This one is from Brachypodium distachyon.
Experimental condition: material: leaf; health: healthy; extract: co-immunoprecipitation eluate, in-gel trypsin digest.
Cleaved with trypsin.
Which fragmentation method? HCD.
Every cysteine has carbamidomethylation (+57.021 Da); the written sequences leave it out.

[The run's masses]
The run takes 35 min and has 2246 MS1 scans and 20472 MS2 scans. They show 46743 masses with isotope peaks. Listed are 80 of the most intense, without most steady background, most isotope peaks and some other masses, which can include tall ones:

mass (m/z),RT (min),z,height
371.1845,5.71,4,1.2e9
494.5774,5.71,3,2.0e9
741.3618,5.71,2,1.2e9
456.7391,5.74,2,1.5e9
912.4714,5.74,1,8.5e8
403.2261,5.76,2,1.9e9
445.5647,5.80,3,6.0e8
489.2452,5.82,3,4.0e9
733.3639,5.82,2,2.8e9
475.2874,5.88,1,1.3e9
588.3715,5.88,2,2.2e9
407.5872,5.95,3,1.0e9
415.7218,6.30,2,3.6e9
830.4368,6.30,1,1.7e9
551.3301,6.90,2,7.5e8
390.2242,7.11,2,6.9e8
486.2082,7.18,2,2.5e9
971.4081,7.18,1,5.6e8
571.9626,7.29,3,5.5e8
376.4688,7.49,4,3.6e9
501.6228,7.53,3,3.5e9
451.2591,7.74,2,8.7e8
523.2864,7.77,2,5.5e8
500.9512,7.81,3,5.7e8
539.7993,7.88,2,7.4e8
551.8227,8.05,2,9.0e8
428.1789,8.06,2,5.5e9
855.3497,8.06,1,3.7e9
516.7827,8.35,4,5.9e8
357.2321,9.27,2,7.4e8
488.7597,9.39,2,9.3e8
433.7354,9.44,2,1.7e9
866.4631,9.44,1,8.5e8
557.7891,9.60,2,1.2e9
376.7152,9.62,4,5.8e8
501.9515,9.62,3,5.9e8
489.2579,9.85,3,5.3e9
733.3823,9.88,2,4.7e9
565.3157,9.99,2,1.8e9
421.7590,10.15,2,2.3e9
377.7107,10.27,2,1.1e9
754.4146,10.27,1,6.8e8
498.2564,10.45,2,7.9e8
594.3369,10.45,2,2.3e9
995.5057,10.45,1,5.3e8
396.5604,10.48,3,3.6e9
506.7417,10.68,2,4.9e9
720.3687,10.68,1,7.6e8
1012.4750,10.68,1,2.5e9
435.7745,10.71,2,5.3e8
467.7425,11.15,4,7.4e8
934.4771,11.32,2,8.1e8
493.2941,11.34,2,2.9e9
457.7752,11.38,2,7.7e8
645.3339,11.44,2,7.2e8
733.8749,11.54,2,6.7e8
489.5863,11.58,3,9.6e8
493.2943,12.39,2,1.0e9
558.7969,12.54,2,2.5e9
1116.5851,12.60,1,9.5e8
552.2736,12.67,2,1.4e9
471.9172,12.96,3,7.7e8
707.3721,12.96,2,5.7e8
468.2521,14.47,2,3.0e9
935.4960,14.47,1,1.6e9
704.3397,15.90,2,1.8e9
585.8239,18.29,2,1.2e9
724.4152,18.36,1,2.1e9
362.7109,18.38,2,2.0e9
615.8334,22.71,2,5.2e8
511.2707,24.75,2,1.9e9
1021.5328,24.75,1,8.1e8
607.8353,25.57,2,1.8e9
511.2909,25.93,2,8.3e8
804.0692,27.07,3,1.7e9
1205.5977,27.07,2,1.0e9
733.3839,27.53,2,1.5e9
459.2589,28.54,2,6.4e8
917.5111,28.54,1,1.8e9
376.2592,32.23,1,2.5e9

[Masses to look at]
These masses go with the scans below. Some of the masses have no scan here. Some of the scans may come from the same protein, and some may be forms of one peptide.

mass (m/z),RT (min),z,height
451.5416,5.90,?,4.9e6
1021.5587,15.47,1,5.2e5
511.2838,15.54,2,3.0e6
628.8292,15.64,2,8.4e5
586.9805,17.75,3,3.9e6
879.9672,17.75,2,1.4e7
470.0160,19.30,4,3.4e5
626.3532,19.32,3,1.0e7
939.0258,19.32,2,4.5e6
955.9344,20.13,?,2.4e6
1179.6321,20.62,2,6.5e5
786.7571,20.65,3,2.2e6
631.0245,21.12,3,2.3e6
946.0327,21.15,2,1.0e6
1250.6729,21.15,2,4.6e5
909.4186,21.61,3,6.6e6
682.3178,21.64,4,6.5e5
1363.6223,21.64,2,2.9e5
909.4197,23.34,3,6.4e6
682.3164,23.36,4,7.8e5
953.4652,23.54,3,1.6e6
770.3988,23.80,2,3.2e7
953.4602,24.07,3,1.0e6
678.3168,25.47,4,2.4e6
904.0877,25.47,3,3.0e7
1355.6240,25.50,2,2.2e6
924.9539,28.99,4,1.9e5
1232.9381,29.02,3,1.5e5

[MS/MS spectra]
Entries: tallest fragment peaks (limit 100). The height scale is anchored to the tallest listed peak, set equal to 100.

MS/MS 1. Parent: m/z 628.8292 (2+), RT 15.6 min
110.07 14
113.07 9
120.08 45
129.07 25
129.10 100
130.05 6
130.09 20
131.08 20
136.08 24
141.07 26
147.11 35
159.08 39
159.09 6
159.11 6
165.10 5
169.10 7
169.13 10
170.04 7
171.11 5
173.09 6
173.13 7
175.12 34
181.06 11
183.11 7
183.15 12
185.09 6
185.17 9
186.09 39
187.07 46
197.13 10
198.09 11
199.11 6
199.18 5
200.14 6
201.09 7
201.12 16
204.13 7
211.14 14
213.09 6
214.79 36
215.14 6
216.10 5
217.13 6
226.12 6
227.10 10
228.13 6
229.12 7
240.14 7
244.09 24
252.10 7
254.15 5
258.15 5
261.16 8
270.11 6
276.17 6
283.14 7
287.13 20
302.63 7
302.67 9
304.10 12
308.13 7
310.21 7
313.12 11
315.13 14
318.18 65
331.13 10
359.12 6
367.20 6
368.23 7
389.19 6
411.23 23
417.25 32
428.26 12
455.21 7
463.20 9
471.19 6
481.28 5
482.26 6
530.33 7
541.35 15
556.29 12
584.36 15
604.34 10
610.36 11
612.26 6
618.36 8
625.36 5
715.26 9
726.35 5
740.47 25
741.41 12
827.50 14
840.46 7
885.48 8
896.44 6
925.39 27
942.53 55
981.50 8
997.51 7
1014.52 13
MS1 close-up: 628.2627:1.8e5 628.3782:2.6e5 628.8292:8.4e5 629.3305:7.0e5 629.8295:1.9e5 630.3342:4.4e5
Labelled peaks:
129.10	y1-H2O
318.18	y3
942.53	y9
186.09	b3
147.11	y1
417.25	y4
129.07	b2
740.47	y7
244.09	internal GGE
130.09	y1-NH3
287.13	a4
827.50	y8
315.13	b4
556.29	y11-NH3(2+)
610.36	y6-NH3
261.16	y2
310.21	internal PLV
530.33	y5
359.12	internal GGED
612.26	b7-H2O
481.28	internal PLVGN
Putative peptide: AGGEDSLPLVGNK (high, 99%)

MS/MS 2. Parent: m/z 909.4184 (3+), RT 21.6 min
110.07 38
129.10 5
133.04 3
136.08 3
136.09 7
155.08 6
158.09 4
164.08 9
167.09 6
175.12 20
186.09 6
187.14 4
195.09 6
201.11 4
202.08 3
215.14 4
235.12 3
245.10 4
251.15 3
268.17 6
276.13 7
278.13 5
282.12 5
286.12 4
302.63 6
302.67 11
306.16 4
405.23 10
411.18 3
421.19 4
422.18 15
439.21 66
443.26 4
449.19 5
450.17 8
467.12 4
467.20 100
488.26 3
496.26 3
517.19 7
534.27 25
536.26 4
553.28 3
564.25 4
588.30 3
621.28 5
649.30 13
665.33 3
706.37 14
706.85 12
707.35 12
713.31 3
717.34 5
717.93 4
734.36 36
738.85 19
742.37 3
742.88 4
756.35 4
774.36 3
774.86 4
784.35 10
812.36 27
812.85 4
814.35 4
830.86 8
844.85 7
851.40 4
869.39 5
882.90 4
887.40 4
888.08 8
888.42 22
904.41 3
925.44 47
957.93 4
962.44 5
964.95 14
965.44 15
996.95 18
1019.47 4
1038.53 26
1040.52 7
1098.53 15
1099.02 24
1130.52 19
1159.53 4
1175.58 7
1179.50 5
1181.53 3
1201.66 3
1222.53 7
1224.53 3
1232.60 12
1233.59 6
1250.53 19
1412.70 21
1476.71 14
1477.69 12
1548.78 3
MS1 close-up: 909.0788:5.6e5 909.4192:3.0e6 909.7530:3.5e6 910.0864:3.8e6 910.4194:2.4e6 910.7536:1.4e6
Labelled peaks:
467.20	b5
439.21	a5
925.44	y7
110.07	H immonium
734.36	b8
812.36	y6
1038.53	y8
534.27	y4
1099.02	y20-CH4SO(2+) iso1
888.42	precursor-CH4SO(3+) iso1
1412.70	y12-CH4SO
175.12	y1
1250.53	b13
738.85	y12(2+)
1130.52	y20(2+)
996.95	y17(2+)
1098.53	y20-CH4SO(2+)
1476.71	y12
964.95	y17-CH4SO(2+)
706.37	a8
649.30	y5
707.35	y12-CH4SO(2+) iso1
706.85	y12-CH4SO(2+)
1232.60	y10
405.23	y3
450.17	b5-NH3
888.08	precursor-CH4SO(3+)
517.19	internal PMGCA
844.85	b17(2+)
1175.58	y9
186.09	b2
155.08	internal PG
167.09	internal GH-CO
268.17	internal PGL
302.63	b7-NH3(2+)
195.09	internal GH
449.19	b5-H2O
282.12	internal SGH
621.28	b7
717.34	b8-NH3
962.44	b10
1179.50	b12
536.26	a6
245.10	internal PM[Oxidation]
306.16	y2
1019.47	b11
774.86	y13(2+) iso1
158.09	a2
564.25	b6
286.12	internal PMG
882.90	y15(2+)
742.88	y13-CH4SO(2+) iso1
957.93	b19(2+)
588.30	y9(2+)
496.26	internal PGLPM
202.08	internal NS
136.08	Y immonium
553.28	internal PGLPMG
133.04	C(cam) immonium
235.12	internal HP
742.37	y13-CH4SO(2+)
251.15	internal HI
774.36	y13(2+)
Putative peptide: ANSGHPGLPMGCAPM[Oxidation]GHILYDEVMR (high, 99%)

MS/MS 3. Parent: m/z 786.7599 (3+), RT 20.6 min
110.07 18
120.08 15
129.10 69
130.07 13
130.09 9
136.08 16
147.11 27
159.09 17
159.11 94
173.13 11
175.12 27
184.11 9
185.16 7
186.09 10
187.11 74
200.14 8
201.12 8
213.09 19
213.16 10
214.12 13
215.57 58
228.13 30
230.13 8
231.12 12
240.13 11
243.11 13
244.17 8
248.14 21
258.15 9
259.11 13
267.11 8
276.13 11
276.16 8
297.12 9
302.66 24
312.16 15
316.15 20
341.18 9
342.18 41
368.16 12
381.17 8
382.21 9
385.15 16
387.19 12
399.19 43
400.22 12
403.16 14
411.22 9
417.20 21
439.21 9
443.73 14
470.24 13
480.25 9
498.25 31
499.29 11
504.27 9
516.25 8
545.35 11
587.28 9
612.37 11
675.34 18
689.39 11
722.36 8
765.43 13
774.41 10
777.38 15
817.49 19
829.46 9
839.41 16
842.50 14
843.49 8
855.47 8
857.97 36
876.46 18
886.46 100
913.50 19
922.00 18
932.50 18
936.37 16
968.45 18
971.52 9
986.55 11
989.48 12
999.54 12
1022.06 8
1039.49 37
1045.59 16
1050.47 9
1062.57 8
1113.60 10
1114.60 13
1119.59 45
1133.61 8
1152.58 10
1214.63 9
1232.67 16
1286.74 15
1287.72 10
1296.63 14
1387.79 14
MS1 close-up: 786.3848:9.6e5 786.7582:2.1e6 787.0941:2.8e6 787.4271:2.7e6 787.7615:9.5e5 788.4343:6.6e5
Labelled peaks:
159.11	a2
187.11	b2
399.19	b4-H2O
857.97	y17(2+)
498.25	b5-H2O
175.12	y1
417.20	b4
316.15	b3
913.50	y18-NH3(2+)
817.49	y7
922.00	y18(2+)
932.50	y8
1045.59	y9
1286.74	y12
1296.63	b14-NH3
1387.79	y13
765.43	y15(2+)
689.39	y6
829.46	y16(2+)
971.52	y19(2+)
1022.06	y20(2+)
Putative peptide: SVETVQGQAATGALLDKSVNTIR (high, 99%)

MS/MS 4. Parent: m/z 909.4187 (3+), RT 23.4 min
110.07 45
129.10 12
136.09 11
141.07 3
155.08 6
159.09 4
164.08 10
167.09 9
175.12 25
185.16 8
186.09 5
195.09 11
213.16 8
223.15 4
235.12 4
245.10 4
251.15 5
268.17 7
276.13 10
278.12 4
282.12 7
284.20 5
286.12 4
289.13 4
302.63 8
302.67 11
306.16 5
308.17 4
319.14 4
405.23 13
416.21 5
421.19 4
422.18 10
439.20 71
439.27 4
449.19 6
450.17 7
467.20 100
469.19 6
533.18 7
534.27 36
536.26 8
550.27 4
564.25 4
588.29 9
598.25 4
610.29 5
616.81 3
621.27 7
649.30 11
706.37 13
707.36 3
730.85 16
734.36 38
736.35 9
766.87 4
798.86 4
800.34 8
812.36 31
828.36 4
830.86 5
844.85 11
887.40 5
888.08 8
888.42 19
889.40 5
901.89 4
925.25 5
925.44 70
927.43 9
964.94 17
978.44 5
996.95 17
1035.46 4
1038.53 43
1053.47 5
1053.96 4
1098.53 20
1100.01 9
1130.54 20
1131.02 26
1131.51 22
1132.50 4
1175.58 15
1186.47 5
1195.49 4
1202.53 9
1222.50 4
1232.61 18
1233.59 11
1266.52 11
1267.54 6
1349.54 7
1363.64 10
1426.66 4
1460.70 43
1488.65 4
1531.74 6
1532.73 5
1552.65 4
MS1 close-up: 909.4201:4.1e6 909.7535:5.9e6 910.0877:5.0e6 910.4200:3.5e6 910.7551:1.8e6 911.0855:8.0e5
The same precursor as scan 2, but 2 min later. A modification may sit on another residue here, which would move the fragments between the two sites. The peaks in common include scan 2's y6, y7, y8, y9, y9(2+), y10, y17(2+) and y20(2+).
Labelled peaks:
467.20	b5
439.20	a5
925.44	y7
110.07	H immonium
1038.53	y8
1460.70	y12
734.36	b8
534.27	y4
812.36	y6
175.12	y1
1098.53	y20-CH4SO(2+)
1130.54	y20(2+)
1232.61	y10
964.94	y17-CH4SO(2+)
996.95	y17(2+)
730.85	y12(2+)
1175.58	y9
405.23	y3
706.37	a8
649.30	y5
1266.52	b13
844.85	b17(2+)
195.09	internal GH
1363.64	y11
167.09	internal GH-CO
588.29	y9(2+)
1202.53	b23-NH3(2+)
302.63	b7-NH3(2+)
536.26	internal PMGHI
268.17	internal PGL
621.27	b7
533.18	internal PM[Oxidation]GCA
450.17	b5-NH3
282.12	internal SGH
155.08	internal PG
1531.74	y13
449.19	b5-H2O
1267.54	b24-H2O(2+)
306.16	y2
1053.47	y18(2+)
251.15	internal HI
978.44	b10
186.09	b2
416.21	b9(2+)
289.13	y2-NH3
1035.46	b11
235.12	internal HP
245.10	internal PM[Oxidation]
564.25	b6
1195.49	b12
598.25	b12(2+)
223.15	internal HI-CO
308.17	internal GHI
286.12	internal PMG
616.81	y10(2+)
Putative peptide: ANSGHPGLPM[Oxidation]GCAPMGHILYDEVMR (high, 99%)

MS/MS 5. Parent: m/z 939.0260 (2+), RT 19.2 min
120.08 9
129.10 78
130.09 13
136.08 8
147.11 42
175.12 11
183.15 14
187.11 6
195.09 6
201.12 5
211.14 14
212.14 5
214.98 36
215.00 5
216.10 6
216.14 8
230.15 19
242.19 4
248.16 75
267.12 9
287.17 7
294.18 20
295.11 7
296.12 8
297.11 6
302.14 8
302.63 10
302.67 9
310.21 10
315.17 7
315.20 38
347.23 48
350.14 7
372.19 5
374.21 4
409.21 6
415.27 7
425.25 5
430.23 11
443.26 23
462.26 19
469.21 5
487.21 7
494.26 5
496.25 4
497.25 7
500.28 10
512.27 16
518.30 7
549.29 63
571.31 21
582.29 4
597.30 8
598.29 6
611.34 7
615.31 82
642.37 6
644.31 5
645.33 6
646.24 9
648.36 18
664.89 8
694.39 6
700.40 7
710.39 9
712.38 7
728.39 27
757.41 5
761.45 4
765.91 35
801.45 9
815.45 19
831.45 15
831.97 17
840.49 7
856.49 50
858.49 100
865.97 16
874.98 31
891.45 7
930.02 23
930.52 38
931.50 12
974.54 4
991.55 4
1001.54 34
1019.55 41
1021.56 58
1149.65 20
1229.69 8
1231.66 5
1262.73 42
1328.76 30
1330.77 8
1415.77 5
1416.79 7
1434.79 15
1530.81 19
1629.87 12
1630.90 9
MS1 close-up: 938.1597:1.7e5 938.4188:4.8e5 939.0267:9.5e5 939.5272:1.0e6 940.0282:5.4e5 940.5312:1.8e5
Labelled peaks:
858.49	y8
615.31	b7
129.10	y1-H2O
248.16	y2
549.29	y5
1021.56	y9
856.49	b9
347.23	y3
147.11	y1
1262.73	y11
1019.55	b10
930.52	precursor-NH3(2+)
765.91	b15(2+)
1001.54	b10-H2O
874.98	y17(2+)
1328.76	b13
728.39	b8
930.02	precursor-H2O(2+)
443.26	b5
1149.65	y10
1530.81	b15
230.15	y2-H2O
815.45	b16(2+)
462.26	y4
648.36	y6
512.27	internal PLVSD
865.97	b17(2+)
831.45	y16(2+)
1434.79	y13
211.14	internal PL
183.15	internal PL-CO
130.09	y1-NH3
1629.87	b16
500.28	b6
310.21	internal PLV
710.39	b8-H2O
597.30	b7-H2O
664.89	b13(2+)
1229.69	b12
302.14	internal VSD
216.14	b2
136.08	Y immonium
840.49	y8-H2O
415.27	a5
315.17	internal SGGL
1416.79	y13-H2O
611.34	internal PLVSDV
700.40	a8
187.11	internal VS
1415.77	b14
425.25	b5-H2O
201.12	internal VT
757.41	b15-NH3(2+)
242.19	internal LK
761.45	y7
Putative peptide: KSGGLGDLKYPLVSDVTK (high, 99%)

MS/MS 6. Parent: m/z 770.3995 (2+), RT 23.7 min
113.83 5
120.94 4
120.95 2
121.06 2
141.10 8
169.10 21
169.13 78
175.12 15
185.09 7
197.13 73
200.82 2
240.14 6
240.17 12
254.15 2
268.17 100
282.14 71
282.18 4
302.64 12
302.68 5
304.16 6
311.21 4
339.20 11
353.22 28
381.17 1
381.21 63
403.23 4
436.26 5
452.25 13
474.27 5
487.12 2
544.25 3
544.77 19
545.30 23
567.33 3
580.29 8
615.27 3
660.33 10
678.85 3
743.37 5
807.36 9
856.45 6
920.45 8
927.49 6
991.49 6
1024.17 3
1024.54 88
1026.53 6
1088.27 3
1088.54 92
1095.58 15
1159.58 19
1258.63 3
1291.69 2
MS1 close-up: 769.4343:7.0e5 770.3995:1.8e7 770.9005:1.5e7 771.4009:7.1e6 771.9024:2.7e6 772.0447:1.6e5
Labelled peaks: none
Putative peptide: unknown

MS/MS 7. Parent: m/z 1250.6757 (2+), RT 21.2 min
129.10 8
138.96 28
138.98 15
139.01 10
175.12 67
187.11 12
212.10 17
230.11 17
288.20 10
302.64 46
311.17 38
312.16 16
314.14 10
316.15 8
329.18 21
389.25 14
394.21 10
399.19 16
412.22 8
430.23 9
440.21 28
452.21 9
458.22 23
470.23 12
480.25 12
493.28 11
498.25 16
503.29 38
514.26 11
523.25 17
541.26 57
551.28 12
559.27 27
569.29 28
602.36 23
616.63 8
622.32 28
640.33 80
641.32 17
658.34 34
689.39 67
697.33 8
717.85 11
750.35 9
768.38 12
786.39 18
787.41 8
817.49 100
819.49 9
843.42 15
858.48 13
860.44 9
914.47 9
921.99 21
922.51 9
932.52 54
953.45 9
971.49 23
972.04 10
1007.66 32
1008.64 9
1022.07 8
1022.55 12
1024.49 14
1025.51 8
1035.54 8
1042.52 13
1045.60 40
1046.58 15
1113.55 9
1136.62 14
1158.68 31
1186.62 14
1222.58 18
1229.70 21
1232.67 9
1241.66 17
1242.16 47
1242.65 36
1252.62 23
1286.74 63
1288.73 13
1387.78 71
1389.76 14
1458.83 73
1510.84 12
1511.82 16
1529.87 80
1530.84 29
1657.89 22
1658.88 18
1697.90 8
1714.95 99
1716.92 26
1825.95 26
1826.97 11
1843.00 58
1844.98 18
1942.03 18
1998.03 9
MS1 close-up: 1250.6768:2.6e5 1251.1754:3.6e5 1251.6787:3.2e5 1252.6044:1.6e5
Relative to scan 3, the neutral mass is about 142.08 Da heavier. Shared peaks include scan 3's y6, y7, y8, y9, y12, y13, y18(2+) and y20(2+). Shifted by that mass: that scan's b2 to 329.18 (b4 here), b3 to 458.22 (b5 here), b4 to 559.27 (b6 here).
Labelled peaks:
817.49	y7
1714.95	y17
640.33	b7-H2O
1529.87	y15
1458.83	y14
1387.78	y13
689.39	y6
175.12	y1
1286.74	y12
1843.00	y18
541.26	b6-H2O
932.52	y8
1242.16	precursor-NH3(2+)
1045.60	y9
311.17	b4-H2O
503.29	y4
658.34	b7
1158.68	y10
440.21	b5-H2O
559.27	b6
1825.95	y18-NH3
602.36	y5
458.22	b5
971.49	b10
1657.89	y16
329.18	b4
1229.70	y11
921.99	y18(2+)
1942.03	y19
786.39	b8
230.11	b3
1241.66	precursor-H2O(2+)
212.10	b3-H2O
843.42	b9
1024.49	b11-H2O
389.25	y3
1042.52	b11
187.11	internal SV
768.38	b8-H2O
288.20	y2
314.14	internal QGQ
1113.55	b12
1998.03	b21
1022.07	y20(2+)
1025.51	b11-NH3
1697.90	y17-NH3
316.15	internal SVE
Putative peptide: AASVETVQGQAATGALLDKSVNTIR (high, 99%)

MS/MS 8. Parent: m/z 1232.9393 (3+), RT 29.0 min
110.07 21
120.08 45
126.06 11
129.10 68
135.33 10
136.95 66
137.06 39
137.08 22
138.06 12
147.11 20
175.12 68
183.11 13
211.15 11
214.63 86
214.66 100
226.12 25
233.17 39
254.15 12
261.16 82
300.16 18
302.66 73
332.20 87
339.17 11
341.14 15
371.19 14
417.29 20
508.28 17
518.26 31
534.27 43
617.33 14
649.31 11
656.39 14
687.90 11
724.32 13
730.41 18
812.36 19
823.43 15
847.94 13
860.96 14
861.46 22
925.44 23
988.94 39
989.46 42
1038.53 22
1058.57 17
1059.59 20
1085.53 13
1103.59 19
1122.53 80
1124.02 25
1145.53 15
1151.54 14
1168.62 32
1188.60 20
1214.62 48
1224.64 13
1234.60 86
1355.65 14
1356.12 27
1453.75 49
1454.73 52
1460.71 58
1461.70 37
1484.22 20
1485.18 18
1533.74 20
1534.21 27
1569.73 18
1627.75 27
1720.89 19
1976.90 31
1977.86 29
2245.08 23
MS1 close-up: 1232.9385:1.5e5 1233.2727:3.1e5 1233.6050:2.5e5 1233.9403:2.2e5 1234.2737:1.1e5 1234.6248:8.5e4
Compared with scan 4, this peptide measures about 970.56 Da heavier. Recurring here: scan 4's y1, y4, y6, y7, y8 and y12.
Labelled peaks:
332.20	b3
261.16	b2
1122.53	y20(2+)
175.12	y1
1460.71	y12
1453.75	b14
1214.62	y10-H2O
120.08	F immonium
534.27	y4
988.94	y17(2+)
233.17	a2
1976.90	y17
925.44	y7
1038.53	y8
861.46	b17(2+) iso1
110.07	H immonium
1059.59	b10 iso1
1533.74	y28(2+)
1484.22	y27(2+)
1720.89	b17
812.36	y6
730.41	b7
300.16	internal AID
1058.57	b10
860.96	b17(2+)
371.19	internal AIDA
Putative peptide: FLAIDAVEKANSGHPGLPMGCAPMGHILYDEVMR (fairly high, 90%)

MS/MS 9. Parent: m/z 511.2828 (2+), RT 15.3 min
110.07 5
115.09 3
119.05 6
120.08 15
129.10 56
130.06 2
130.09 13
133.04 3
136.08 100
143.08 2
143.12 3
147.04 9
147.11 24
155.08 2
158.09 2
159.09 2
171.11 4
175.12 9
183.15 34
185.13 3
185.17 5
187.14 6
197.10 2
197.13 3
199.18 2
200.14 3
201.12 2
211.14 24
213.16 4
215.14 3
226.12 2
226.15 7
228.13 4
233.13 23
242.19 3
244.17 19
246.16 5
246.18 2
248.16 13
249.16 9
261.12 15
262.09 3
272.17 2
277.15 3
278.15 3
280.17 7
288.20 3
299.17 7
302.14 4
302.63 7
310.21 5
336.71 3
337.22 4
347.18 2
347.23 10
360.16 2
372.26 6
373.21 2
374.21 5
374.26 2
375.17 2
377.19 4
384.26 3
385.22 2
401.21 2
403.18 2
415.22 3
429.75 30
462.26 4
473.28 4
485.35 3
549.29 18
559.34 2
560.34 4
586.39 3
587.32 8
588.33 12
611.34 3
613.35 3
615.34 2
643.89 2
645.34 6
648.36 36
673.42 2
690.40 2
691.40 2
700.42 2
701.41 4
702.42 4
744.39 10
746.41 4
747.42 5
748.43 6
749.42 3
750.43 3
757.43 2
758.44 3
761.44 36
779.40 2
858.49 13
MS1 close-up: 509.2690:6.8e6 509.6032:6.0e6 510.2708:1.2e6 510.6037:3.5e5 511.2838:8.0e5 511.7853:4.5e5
Relative to scan 5, this peptide measures about 855.49 Da lighter. Recurring here: that scan's y1, y2, y3, y4, y5, y6, y7 and y8. Moved by the same mass: that scan's b12 to 374.21 (b3 here), b13 to 473.28 (b4 here).
Labelled peaks:
136.08	Y immonium
129.10	y1-H2O
648.36	y6
761.44	y7
183.15	internal PL-CO
429.75	y8(2+)
211.14	internal PL
147.11	y1
233.13	a2
549.29	y5
261.12	b2
130.09	y1-NH3
248.16	y2
858.49	y8
347.23	y3
374.21	b3
185.17	internal LV-CO
310.21	internal PLV
213.16	internal LV
302.14	internal VSD
473.28	b4
462.26	y4
415.22	internal LVSD
611.34	internal PLVSDV
403.18	internal SDVT
201.12	internal VT
401.21	internal VSDV
Putative peptide: YPLVSDVTK (high, 99%)

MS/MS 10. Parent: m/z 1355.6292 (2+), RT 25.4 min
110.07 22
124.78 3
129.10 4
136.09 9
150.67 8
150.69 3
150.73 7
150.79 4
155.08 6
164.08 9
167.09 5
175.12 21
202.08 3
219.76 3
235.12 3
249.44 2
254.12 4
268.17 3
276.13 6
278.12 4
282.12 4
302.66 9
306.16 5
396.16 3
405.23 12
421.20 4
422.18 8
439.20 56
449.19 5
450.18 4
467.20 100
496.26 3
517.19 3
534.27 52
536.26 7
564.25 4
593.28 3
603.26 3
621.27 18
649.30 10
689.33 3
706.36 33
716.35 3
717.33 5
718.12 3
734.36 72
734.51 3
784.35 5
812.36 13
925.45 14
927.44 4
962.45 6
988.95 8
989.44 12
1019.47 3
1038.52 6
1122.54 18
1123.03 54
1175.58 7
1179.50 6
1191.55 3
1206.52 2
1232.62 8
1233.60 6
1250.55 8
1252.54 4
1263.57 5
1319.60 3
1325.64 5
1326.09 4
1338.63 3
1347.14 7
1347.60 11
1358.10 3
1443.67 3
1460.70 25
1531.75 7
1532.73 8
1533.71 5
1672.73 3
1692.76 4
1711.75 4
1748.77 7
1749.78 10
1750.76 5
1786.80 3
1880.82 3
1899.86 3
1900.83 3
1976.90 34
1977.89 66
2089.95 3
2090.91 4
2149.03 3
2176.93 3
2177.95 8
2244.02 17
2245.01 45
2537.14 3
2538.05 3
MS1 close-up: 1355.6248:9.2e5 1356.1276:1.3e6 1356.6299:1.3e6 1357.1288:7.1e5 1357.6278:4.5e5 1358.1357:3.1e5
Compared with scan 2, the neutral mass is about 15.99 Da lighter. Shared peaks include that scan's y3, y4, y5, y6, y7, y8, y9 and y10. Moved by the same mass, divided by the ion's charge: scan 2's y12 to 1460.70, y17(2+) to 988.95, y20(2+) to 1122.54.
Labelled peaks:
467.20	b5
734.36	b8
1977.89	y17 iso1
439.20	a5
534.27	y4
1976.90	y17
706.36	a8
1460.70	y12
110.07	H immonium
175.12	y1
621.27	b7
1122.54	y20(2+)
2244.02	y20
925.45	y7
812.36	y6
989.44	y17(2+) iso1
405.23	y3
1347.60	b14
1749.78	y15 iso1
649.30	y5
1232.62	y10
1250.55	b13
988.95	y17(2+)
536.26	internal PMGHI
1531.75	y13
1748.77	y15
1175.58	y9
1038.52	y8
962.45	b10
1179.50	b12
155.08	internal PG
306.16	y2
717.33	b8-NH3
449.19	b5-H2O
450.18	b5-NH3
564.25	b6
282.12	internal SGH
268.17	internal PGL
593.28	a7
2176.93	b21
603.26	b7-H2O
1672.73	b17
202.08	internal NS
716.35	b8-H2O
1319.60	a14
235.12	internal HP
517.19	internal PMGCA
1443.67	y12-NH3
496.26	internal PGLPM
1019.47	b11
2089.95	y18
396.16	internal NSGH
Putative peptide: ANSGHPGLPMGCAPMGHILYDEVMR (high, 99%)

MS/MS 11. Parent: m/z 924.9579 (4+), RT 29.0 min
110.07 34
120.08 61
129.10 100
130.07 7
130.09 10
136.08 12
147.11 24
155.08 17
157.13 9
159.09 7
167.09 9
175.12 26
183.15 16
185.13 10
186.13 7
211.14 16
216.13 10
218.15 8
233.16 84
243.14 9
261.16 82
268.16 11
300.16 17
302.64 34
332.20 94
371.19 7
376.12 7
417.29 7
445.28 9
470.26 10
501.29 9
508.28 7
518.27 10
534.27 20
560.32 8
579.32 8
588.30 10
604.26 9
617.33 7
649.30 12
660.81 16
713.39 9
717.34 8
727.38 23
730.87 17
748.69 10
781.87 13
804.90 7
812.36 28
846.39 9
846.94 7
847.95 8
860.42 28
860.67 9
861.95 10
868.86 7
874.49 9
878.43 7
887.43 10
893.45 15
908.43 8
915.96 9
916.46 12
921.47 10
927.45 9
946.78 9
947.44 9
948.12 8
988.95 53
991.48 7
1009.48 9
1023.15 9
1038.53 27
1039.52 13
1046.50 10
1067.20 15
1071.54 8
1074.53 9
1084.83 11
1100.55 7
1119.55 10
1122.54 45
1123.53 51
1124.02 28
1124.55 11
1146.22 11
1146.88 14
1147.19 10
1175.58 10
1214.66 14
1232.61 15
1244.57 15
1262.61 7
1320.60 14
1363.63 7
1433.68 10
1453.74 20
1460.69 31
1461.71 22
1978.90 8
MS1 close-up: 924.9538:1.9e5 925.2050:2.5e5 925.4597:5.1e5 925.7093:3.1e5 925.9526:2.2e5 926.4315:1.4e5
The same neutral mass as scan 8, at another charge and at about the same time. Shared peaks include that scan's b14, y1, y4, y6, y8, y12, y17(2+) and y20(2+).
Labelled peaks:
332.20	b3
233.16	a2
261.16	b2
120.08	F immonium
988.95	y17(2+)
1122.54	y20(2+)
110.07	H immonium
1460.69	y12
812.36	y6
1038.53	y8
175.12	y1
727.38	b14(2+)
534.27	y4
1453.74	b14
730.87	y12(2+)
155.08	internal PG
300.16	internal AID
183.15	internal LP-CO
211.14	internal LP
1232.61	y10
136.08	Y immonium
649.30	y5
1146.22	y32(3+)
1084.83	y30(3+)
268.16	internal PGL
1046.50	y29(3+)
185.13	internal LA
748.69	y20(3+)
588.30	y9(2+)
1175.58	y9
946.78	y26(3+)
445.28	b4
846.39	y14(2+)
157.13	internal LA-CO
1074.53	b21-H2O(2+)
908.43	y7-NH3
560.32	b5
1363.63	y11
417.29	a4
371.19	internal AIDA
Putative peptide: FLAIDAVEKANSGHPGLPMGCAPMGHILYDEVMR (high, 99%)

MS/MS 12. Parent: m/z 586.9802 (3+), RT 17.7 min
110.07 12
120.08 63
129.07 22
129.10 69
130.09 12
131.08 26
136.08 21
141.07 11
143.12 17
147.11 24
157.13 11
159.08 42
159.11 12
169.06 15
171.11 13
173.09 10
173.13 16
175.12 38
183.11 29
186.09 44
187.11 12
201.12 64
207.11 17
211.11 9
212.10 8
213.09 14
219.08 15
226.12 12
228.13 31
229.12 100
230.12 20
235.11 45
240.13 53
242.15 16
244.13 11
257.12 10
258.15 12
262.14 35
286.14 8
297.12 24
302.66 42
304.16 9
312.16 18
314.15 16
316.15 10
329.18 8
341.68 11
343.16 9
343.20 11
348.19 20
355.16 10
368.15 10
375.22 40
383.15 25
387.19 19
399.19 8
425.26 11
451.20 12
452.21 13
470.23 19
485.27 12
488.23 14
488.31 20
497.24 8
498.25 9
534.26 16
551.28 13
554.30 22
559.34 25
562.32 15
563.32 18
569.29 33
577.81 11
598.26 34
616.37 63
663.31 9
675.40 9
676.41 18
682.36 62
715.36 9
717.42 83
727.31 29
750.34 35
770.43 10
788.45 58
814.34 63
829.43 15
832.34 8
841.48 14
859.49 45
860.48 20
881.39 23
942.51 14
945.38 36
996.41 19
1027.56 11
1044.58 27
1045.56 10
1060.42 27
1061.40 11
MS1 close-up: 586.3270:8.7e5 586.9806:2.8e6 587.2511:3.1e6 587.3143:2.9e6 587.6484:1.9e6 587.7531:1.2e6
Labelled peaks:
717.42	y7
129.10	y1-H2O
616.37	y6
788.45	y8
240.13	b3-H2O
859.49	y9
159.08	b2
375.22	y3
262.14	y2
569.29	b6-H2O
1044.58	y11
131.08	a2
559.34	y5
147.11	y1
488.31	y4
230.12	internal ATG
387.19	b4
470.23	b5-H2O
314.15	internal QGQ
242.15	internal GAL
841.48	y9-H2O
488.23	b5
258.15	b3
130.09	y1-NH3
485.27	y10-H2O(2+)
1027.56	y11-NH3
141.07	b2-H2O
244.13	y2-H2O
577.81	y12-H2O(2+)
257.12	internal GQA
316.15	internal SVE
715.36	b7
212.10	internal ATG-H2O
329.18	internal TVQ
Putative peptide: ASVETVQGQAATGALLDK (high, 99%)

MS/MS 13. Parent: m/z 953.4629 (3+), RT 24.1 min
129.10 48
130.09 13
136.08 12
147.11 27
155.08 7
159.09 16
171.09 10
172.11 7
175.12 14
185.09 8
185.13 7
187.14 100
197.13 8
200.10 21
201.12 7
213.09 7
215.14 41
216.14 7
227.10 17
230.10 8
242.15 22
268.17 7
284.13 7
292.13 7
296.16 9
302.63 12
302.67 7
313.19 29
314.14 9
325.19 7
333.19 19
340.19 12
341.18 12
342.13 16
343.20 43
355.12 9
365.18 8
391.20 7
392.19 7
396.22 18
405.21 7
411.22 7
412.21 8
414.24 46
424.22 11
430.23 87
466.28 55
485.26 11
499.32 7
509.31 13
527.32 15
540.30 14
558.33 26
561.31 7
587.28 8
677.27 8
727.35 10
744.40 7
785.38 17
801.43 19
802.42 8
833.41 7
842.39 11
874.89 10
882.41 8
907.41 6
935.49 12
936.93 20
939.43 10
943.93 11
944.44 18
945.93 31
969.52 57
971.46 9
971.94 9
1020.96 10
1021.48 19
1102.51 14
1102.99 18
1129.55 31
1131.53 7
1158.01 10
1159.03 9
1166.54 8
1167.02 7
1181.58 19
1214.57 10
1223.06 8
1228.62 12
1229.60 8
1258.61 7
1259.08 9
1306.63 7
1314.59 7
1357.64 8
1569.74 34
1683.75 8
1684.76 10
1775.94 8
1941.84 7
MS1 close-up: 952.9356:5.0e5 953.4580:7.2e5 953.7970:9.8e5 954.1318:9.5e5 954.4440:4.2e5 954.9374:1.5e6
Labelled peaks:
187.14	a2
430.23	y4
969.52	y9
129.10	y1-H2O
414.24	b4
343.20	b3
215.14	b2
1569.74	y14
1129.55	y10
313.19	internal LQA
147.11	y1
558.33	y5
242.15	internal LQ
200.10	internal QA
801.43	y7
396.22	b4-H2O
785.38	y14(2+)
342.13	internal EN[Deamidated]P
159.09	W immonium
527.32	b5
540.30	internal PAGWK
1102.51	y19(2+)
130.09	y1-NH3
509.31	b5-H2O
1228.62	y11
136.08	Y immonium
485.26	y9(2+)
1214.57	y21-NH3(2+)
1020.96	y18(2+)
1158.01	y20-NH3(2+)
1684.76	y15
197.13	b2-H2O
1357.64	y12
1166.54	y20(2+)
185.09	internal N[Deamidated]P-CO
1223.06	y21(2+)
1258.61	y22(2+)
185.13	internal AL
155.08	internal PG
405.21	internal LQY
325.19	b3-H2O
744.40	y6
391.20	internal QYV
284.13	internal PGE
213.09	internal N[Deamidated]P
292.13	internal QY
172.11	internal QA-CO
499.32	a5
907.41	y16(2+)
Putative peptide: TLQALQYVQEN[Deamidated]PDEVCPAGWKPGEK (fairly high, 85%) / TLQALQYVQ[Deamidated]ENPDEVCPAGWKPGEK (very low, 10%)
Same sequence; the site is what is uncertain.

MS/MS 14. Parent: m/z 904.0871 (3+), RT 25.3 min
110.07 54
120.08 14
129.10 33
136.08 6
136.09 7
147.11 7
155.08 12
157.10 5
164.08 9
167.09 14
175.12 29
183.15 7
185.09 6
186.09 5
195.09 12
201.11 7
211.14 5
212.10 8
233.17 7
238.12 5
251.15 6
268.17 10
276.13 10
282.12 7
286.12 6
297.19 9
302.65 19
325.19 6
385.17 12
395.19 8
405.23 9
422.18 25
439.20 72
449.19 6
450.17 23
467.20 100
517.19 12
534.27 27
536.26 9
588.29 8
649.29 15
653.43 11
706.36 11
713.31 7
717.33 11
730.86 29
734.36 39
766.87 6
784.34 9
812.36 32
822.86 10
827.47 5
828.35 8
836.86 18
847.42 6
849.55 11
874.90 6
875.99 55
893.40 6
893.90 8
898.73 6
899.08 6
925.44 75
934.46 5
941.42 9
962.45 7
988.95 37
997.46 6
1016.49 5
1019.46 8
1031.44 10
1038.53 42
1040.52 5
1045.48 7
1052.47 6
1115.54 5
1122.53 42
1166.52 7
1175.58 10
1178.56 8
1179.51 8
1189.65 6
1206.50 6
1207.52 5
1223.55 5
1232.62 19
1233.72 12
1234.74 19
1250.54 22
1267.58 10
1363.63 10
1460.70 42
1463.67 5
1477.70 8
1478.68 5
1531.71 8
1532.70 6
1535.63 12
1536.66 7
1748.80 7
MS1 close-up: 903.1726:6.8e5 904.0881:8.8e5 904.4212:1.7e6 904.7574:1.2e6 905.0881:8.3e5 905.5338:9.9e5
Same neutral mass as scan 10, in a different charge state and at about the same time. The peaks in common include that scan's y7, y8, y9, y10, y12, y15, y17(2+) and y20(2+).
Labelled peaks:
467.20	b5
925.44	y7
439.20	a5
110.07	H immonium
1122.53	y20(2+)
1038.53	y8
1460.70	y12
734.36	b8
988.95	y17(2+)
812.36	y6
175.12	y1
730.86	y12(2+)
534.27	y4
450.17	b5-NH3
1250.54	b13
1232.62	y10
836.86	b17(2+)
649.29	y5
167.09	internal GH-CO
155.08	internal PG
195.09	internal GH
1535.63	b16
517.19	internal PMGCA
717.33	b8-NH3
706.36	a8
1175.58	y9
268.17	internal PGL
1363.63	y11
405.23	y3
941.42	b19-NH3(2+)
588.29	y9(2+)
1179.51	b12
828.35	b17-NH3(2+)
1019.46	b11
893.90	b18(2+) iso1
962.45	b10
183.15	internal LP-CO
282.12	internal SGH
1045.48	y18(2+)
1748.80	y15
136.08	Y immonium
449.19	b5-H2O
874.90	y15(2+)
251.15	internal HI
286.12	internal PMG
893.40	b18(2+)
211.14	internal LP
186.09	b2
Putative peptide: ANSGHPGLPMGCAPMGHILYDEVMR (high, 99%)

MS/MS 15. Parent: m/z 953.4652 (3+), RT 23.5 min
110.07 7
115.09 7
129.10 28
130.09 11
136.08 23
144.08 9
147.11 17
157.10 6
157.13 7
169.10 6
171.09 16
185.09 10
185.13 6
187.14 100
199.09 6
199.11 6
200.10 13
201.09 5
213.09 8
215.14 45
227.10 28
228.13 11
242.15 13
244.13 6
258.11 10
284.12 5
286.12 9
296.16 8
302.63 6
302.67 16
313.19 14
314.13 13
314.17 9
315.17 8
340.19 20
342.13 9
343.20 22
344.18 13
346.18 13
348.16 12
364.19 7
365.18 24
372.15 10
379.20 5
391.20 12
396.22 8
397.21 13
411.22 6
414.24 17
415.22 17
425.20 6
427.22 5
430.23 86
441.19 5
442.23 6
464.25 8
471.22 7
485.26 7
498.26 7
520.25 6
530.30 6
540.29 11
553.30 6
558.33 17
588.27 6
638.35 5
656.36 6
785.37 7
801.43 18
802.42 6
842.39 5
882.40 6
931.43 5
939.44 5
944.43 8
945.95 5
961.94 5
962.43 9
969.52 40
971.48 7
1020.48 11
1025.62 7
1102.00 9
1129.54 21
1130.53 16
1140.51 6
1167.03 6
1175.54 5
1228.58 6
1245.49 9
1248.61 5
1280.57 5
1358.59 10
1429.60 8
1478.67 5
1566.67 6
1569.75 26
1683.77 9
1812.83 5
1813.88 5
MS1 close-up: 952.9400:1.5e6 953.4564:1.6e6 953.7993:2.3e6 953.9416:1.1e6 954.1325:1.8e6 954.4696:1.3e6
Same precursor as scan 13. A modification may sit on another residue here, which would move the fragments between the two sites. Shared peaks include scan 13's y4, y5, y7, y9, y9(2+), y10, y14 and y14(2+).
Labelled peaks:
187.14	a2
430.23	y4
215.14	b2
969.52	y9
129.10	y1-H2O
1569.75	y14
136.08	Y immonium
343.20	b3
1129.54	y10
801.43	y7
558.33	y5
414.24	b4
147.11	y1
313.19	internal LQA
397.21	b4-NH3
242.15	internal LQ
200.10	internal QA
391.20	internal YVQ
130.09	y1-NH3
1020.48	y18(2+)
228.13	internal VQ
540.29	internal PAGWK
372.15	internal QEN
258.11	internal QE
185.09	internal PD-CO
342.13	internal PDE
314.17	internal ALQ[Deamidated]
1683.77	y15
962.43	y17-NH3(2+)
1102.00	y19(2+)
213.09	internal PD
315.17	y3-H2O
396.22	b4-H2O
485.26	y9(2+)
785.37	y14(2+)
364.19	y6-NH3(2+)
157.13	internal AL-CO
442.23	internal QALQ[Deamidated]
656.36	b6
185.13	internal AL
169.10	internal PA
1812.83	y16
842.39	y15(2+)
284.12	internal PGE
961.94	y17-H2O(2+)
638.35	b6-H2O
Putative peptide: TLQALQ[Deamidated]YVQENPDEVCPAGWKPGEK (medium, 65%) / TLQ[Deamidated]ALQYVQENPDEVCPAGWKPGEK (very low, 20%) / TLQALQYVQENPDEVCPAGWKPGEK as its M+1 isotope (very low, 10%)

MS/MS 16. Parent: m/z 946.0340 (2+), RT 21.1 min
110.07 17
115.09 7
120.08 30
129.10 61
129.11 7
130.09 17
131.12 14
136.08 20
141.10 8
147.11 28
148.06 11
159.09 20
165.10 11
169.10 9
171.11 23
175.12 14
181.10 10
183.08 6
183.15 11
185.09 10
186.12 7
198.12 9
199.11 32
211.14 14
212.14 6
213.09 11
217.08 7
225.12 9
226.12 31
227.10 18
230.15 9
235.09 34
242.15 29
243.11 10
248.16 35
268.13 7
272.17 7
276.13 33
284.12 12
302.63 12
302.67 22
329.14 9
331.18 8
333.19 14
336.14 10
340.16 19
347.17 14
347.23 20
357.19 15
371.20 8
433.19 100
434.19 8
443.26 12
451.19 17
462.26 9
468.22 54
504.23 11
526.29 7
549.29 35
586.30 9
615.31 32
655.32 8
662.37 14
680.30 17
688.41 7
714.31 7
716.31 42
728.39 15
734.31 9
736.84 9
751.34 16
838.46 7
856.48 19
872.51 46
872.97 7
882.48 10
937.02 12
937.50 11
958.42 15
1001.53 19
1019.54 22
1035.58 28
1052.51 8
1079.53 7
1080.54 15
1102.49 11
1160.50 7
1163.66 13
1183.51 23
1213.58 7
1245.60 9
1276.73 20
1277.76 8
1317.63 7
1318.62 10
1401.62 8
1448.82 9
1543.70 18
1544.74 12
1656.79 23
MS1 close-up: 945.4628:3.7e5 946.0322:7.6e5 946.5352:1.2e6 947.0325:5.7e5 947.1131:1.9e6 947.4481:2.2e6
Labelled peaks:
129.10	y1-H2O
872.51	y8
549.29	y5
248.16	y2
615.31	b7
199.11	b2-NH3
1035.58	y9
147.11	y1
1019.54	b10
136.08	Y immonium
347.23	y3
1276.73	y11
1001.53	b10-H2O
856.48	b9
130.09	y1-NH3
728.39	b8
662.37	y6
1163.66	y10
443.26	b5
937.02	precursor-H2O(2+)
230.15	y2-H2O
198.12	b2-H2O
462.26	y4
1448.82	y13
526.29	internal PLISD
838.46	y16(2+)
872.97	b17(2+)
Putative peptide: KSGGLGDLKYPLISDVTK (high, 99%)

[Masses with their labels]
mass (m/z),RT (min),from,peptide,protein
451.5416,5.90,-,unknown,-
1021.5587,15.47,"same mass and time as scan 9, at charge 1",YPLVSDVTK,"2-Cys peroxiredoxin BAS1, chloroplastic (I1IXL1)"
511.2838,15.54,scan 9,YPLVSDVTK,"2-Cys peroxiredoxin BAS1, chloroplastic (I1IXL1)"
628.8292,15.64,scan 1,AGGEDSLPLVGNK,"2-Cys peroxiredoxin BAS1, chloroplastic (I1IXL1)"
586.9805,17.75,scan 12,ASVETVQGQAATGALLDK,transketolase (I1H1V5)
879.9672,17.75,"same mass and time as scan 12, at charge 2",ASVETVQGQAATGALLDK,transketolase (I1H1V5)
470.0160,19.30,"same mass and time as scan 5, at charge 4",KSGGLGDLKYPLVSDVTK,"2-Cys peroxiredoxin BAS1, chloroplastic (I1IXL1)"
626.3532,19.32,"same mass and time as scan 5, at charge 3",KSGGLGDLKYPLVSDVTK,"2-Cys peroxiredoxin BAS1, chloroplastic (I1IXL1)"
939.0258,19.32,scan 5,KSGGLGDLKYPLVSDVTK,"2-Cys peroxiredoxin BAS1, chloroplastic (I1IXL1)"
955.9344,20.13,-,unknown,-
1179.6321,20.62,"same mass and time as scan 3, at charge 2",SVETVQGQAATGALLDKSVNTIR,transketolase (I1H1V5)
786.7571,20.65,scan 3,SVETVQGQAATGALLDKSVNTIR,transketolase (I1H1V5)
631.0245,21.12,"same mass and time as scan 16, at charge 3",KSGGLGDLKYPLISDVTK,"a variant or close relative of 2-Cys peroxiredoxin BAS1, chloroplastic (I1IXL1)"
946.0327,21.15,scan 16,KSGGLGDLKYPLISDVTK,"a variant or close relative of 2-Cys peroxiredoxin BAS1, chloroplastic (I1IXL1)"
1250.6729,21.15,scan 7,AASVETVQGQAATGALLDKSVNTIR,transketolase (I1H1V5)
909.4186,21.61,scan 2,ANSGHPGLPMGCAPM[Oxidation]GHILYDEVMR,transketolase (I1H1V5)
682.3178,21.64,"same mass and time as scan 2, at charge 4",ANSGHPGLPMGCAPM[Oxidation]GHILYDEVMR,transketolase (I1H1V5)
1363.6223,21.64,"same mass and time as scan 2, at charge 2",ANSGHPGLPMGCAPM[Oxidation]GHILYDEVMR,transketolase (I1H1V5)
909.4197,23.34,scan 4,ANSGHPGLPM[Oxidation]GCAPMGHILYDEVMR,transketolase (I1H1V5)
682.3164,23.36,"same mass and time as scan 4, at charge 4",ANSGHPGLPM[Oxidation]GCAPMGHILYDEVMR,transketolase (I1H1V5)
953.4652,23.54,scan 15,TLQALQ[Deamidated]YVQENPDEVCPAGWKPGEK (modification uncertain),"2-Cys peroxiredoxin BAS1, chloroplastic (I1IXL1)"
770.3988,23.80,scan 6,unknown,-
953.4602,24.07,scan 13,TLQALQYVQEN[Deamidated]PDEVCPAGWKPGEK (site uncertain),"2-Cys peroxiredoxin BAS1, chloroplastic (I1IXL1)"
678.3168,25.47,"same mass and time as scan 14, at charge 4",ANSGHPGLPMGCAPMGHILYDEVMR,transketolase (I1H1V5)
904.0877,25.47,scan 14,ANSGHPGLPMGCAPMGHILYDEVMR,transketolase (I1H1V5)
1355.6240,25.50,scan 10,ANSGHPGLPMGCAPMGHILYDEVMR,transketolase (I1H1V5)
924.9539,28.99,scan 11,FLAIDAVEKANSGHPGLPMGCAPMGHILYDEVMR,transketolase (I1H1V5)
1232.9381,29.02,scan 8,FLAIDAVEKANSGHPGLPMGCAPMGHILYDEVMR,transketolase (I1H1V5)

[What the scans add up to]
- Scans 1, 5, 9, 13, 15 and 16: 5 peptides of 2-Cys peroxiredoxin BAS1, chloroplastic (LOC100842398, I1IXL1) or of its close relatives.
- Scans 2, 3, 4, 7, 8, 10, 11, 12 and 14: 5 peptides of transketolase (LOC100837200, I1H1V5). These scans cover residues 66-124 of its 741 residues.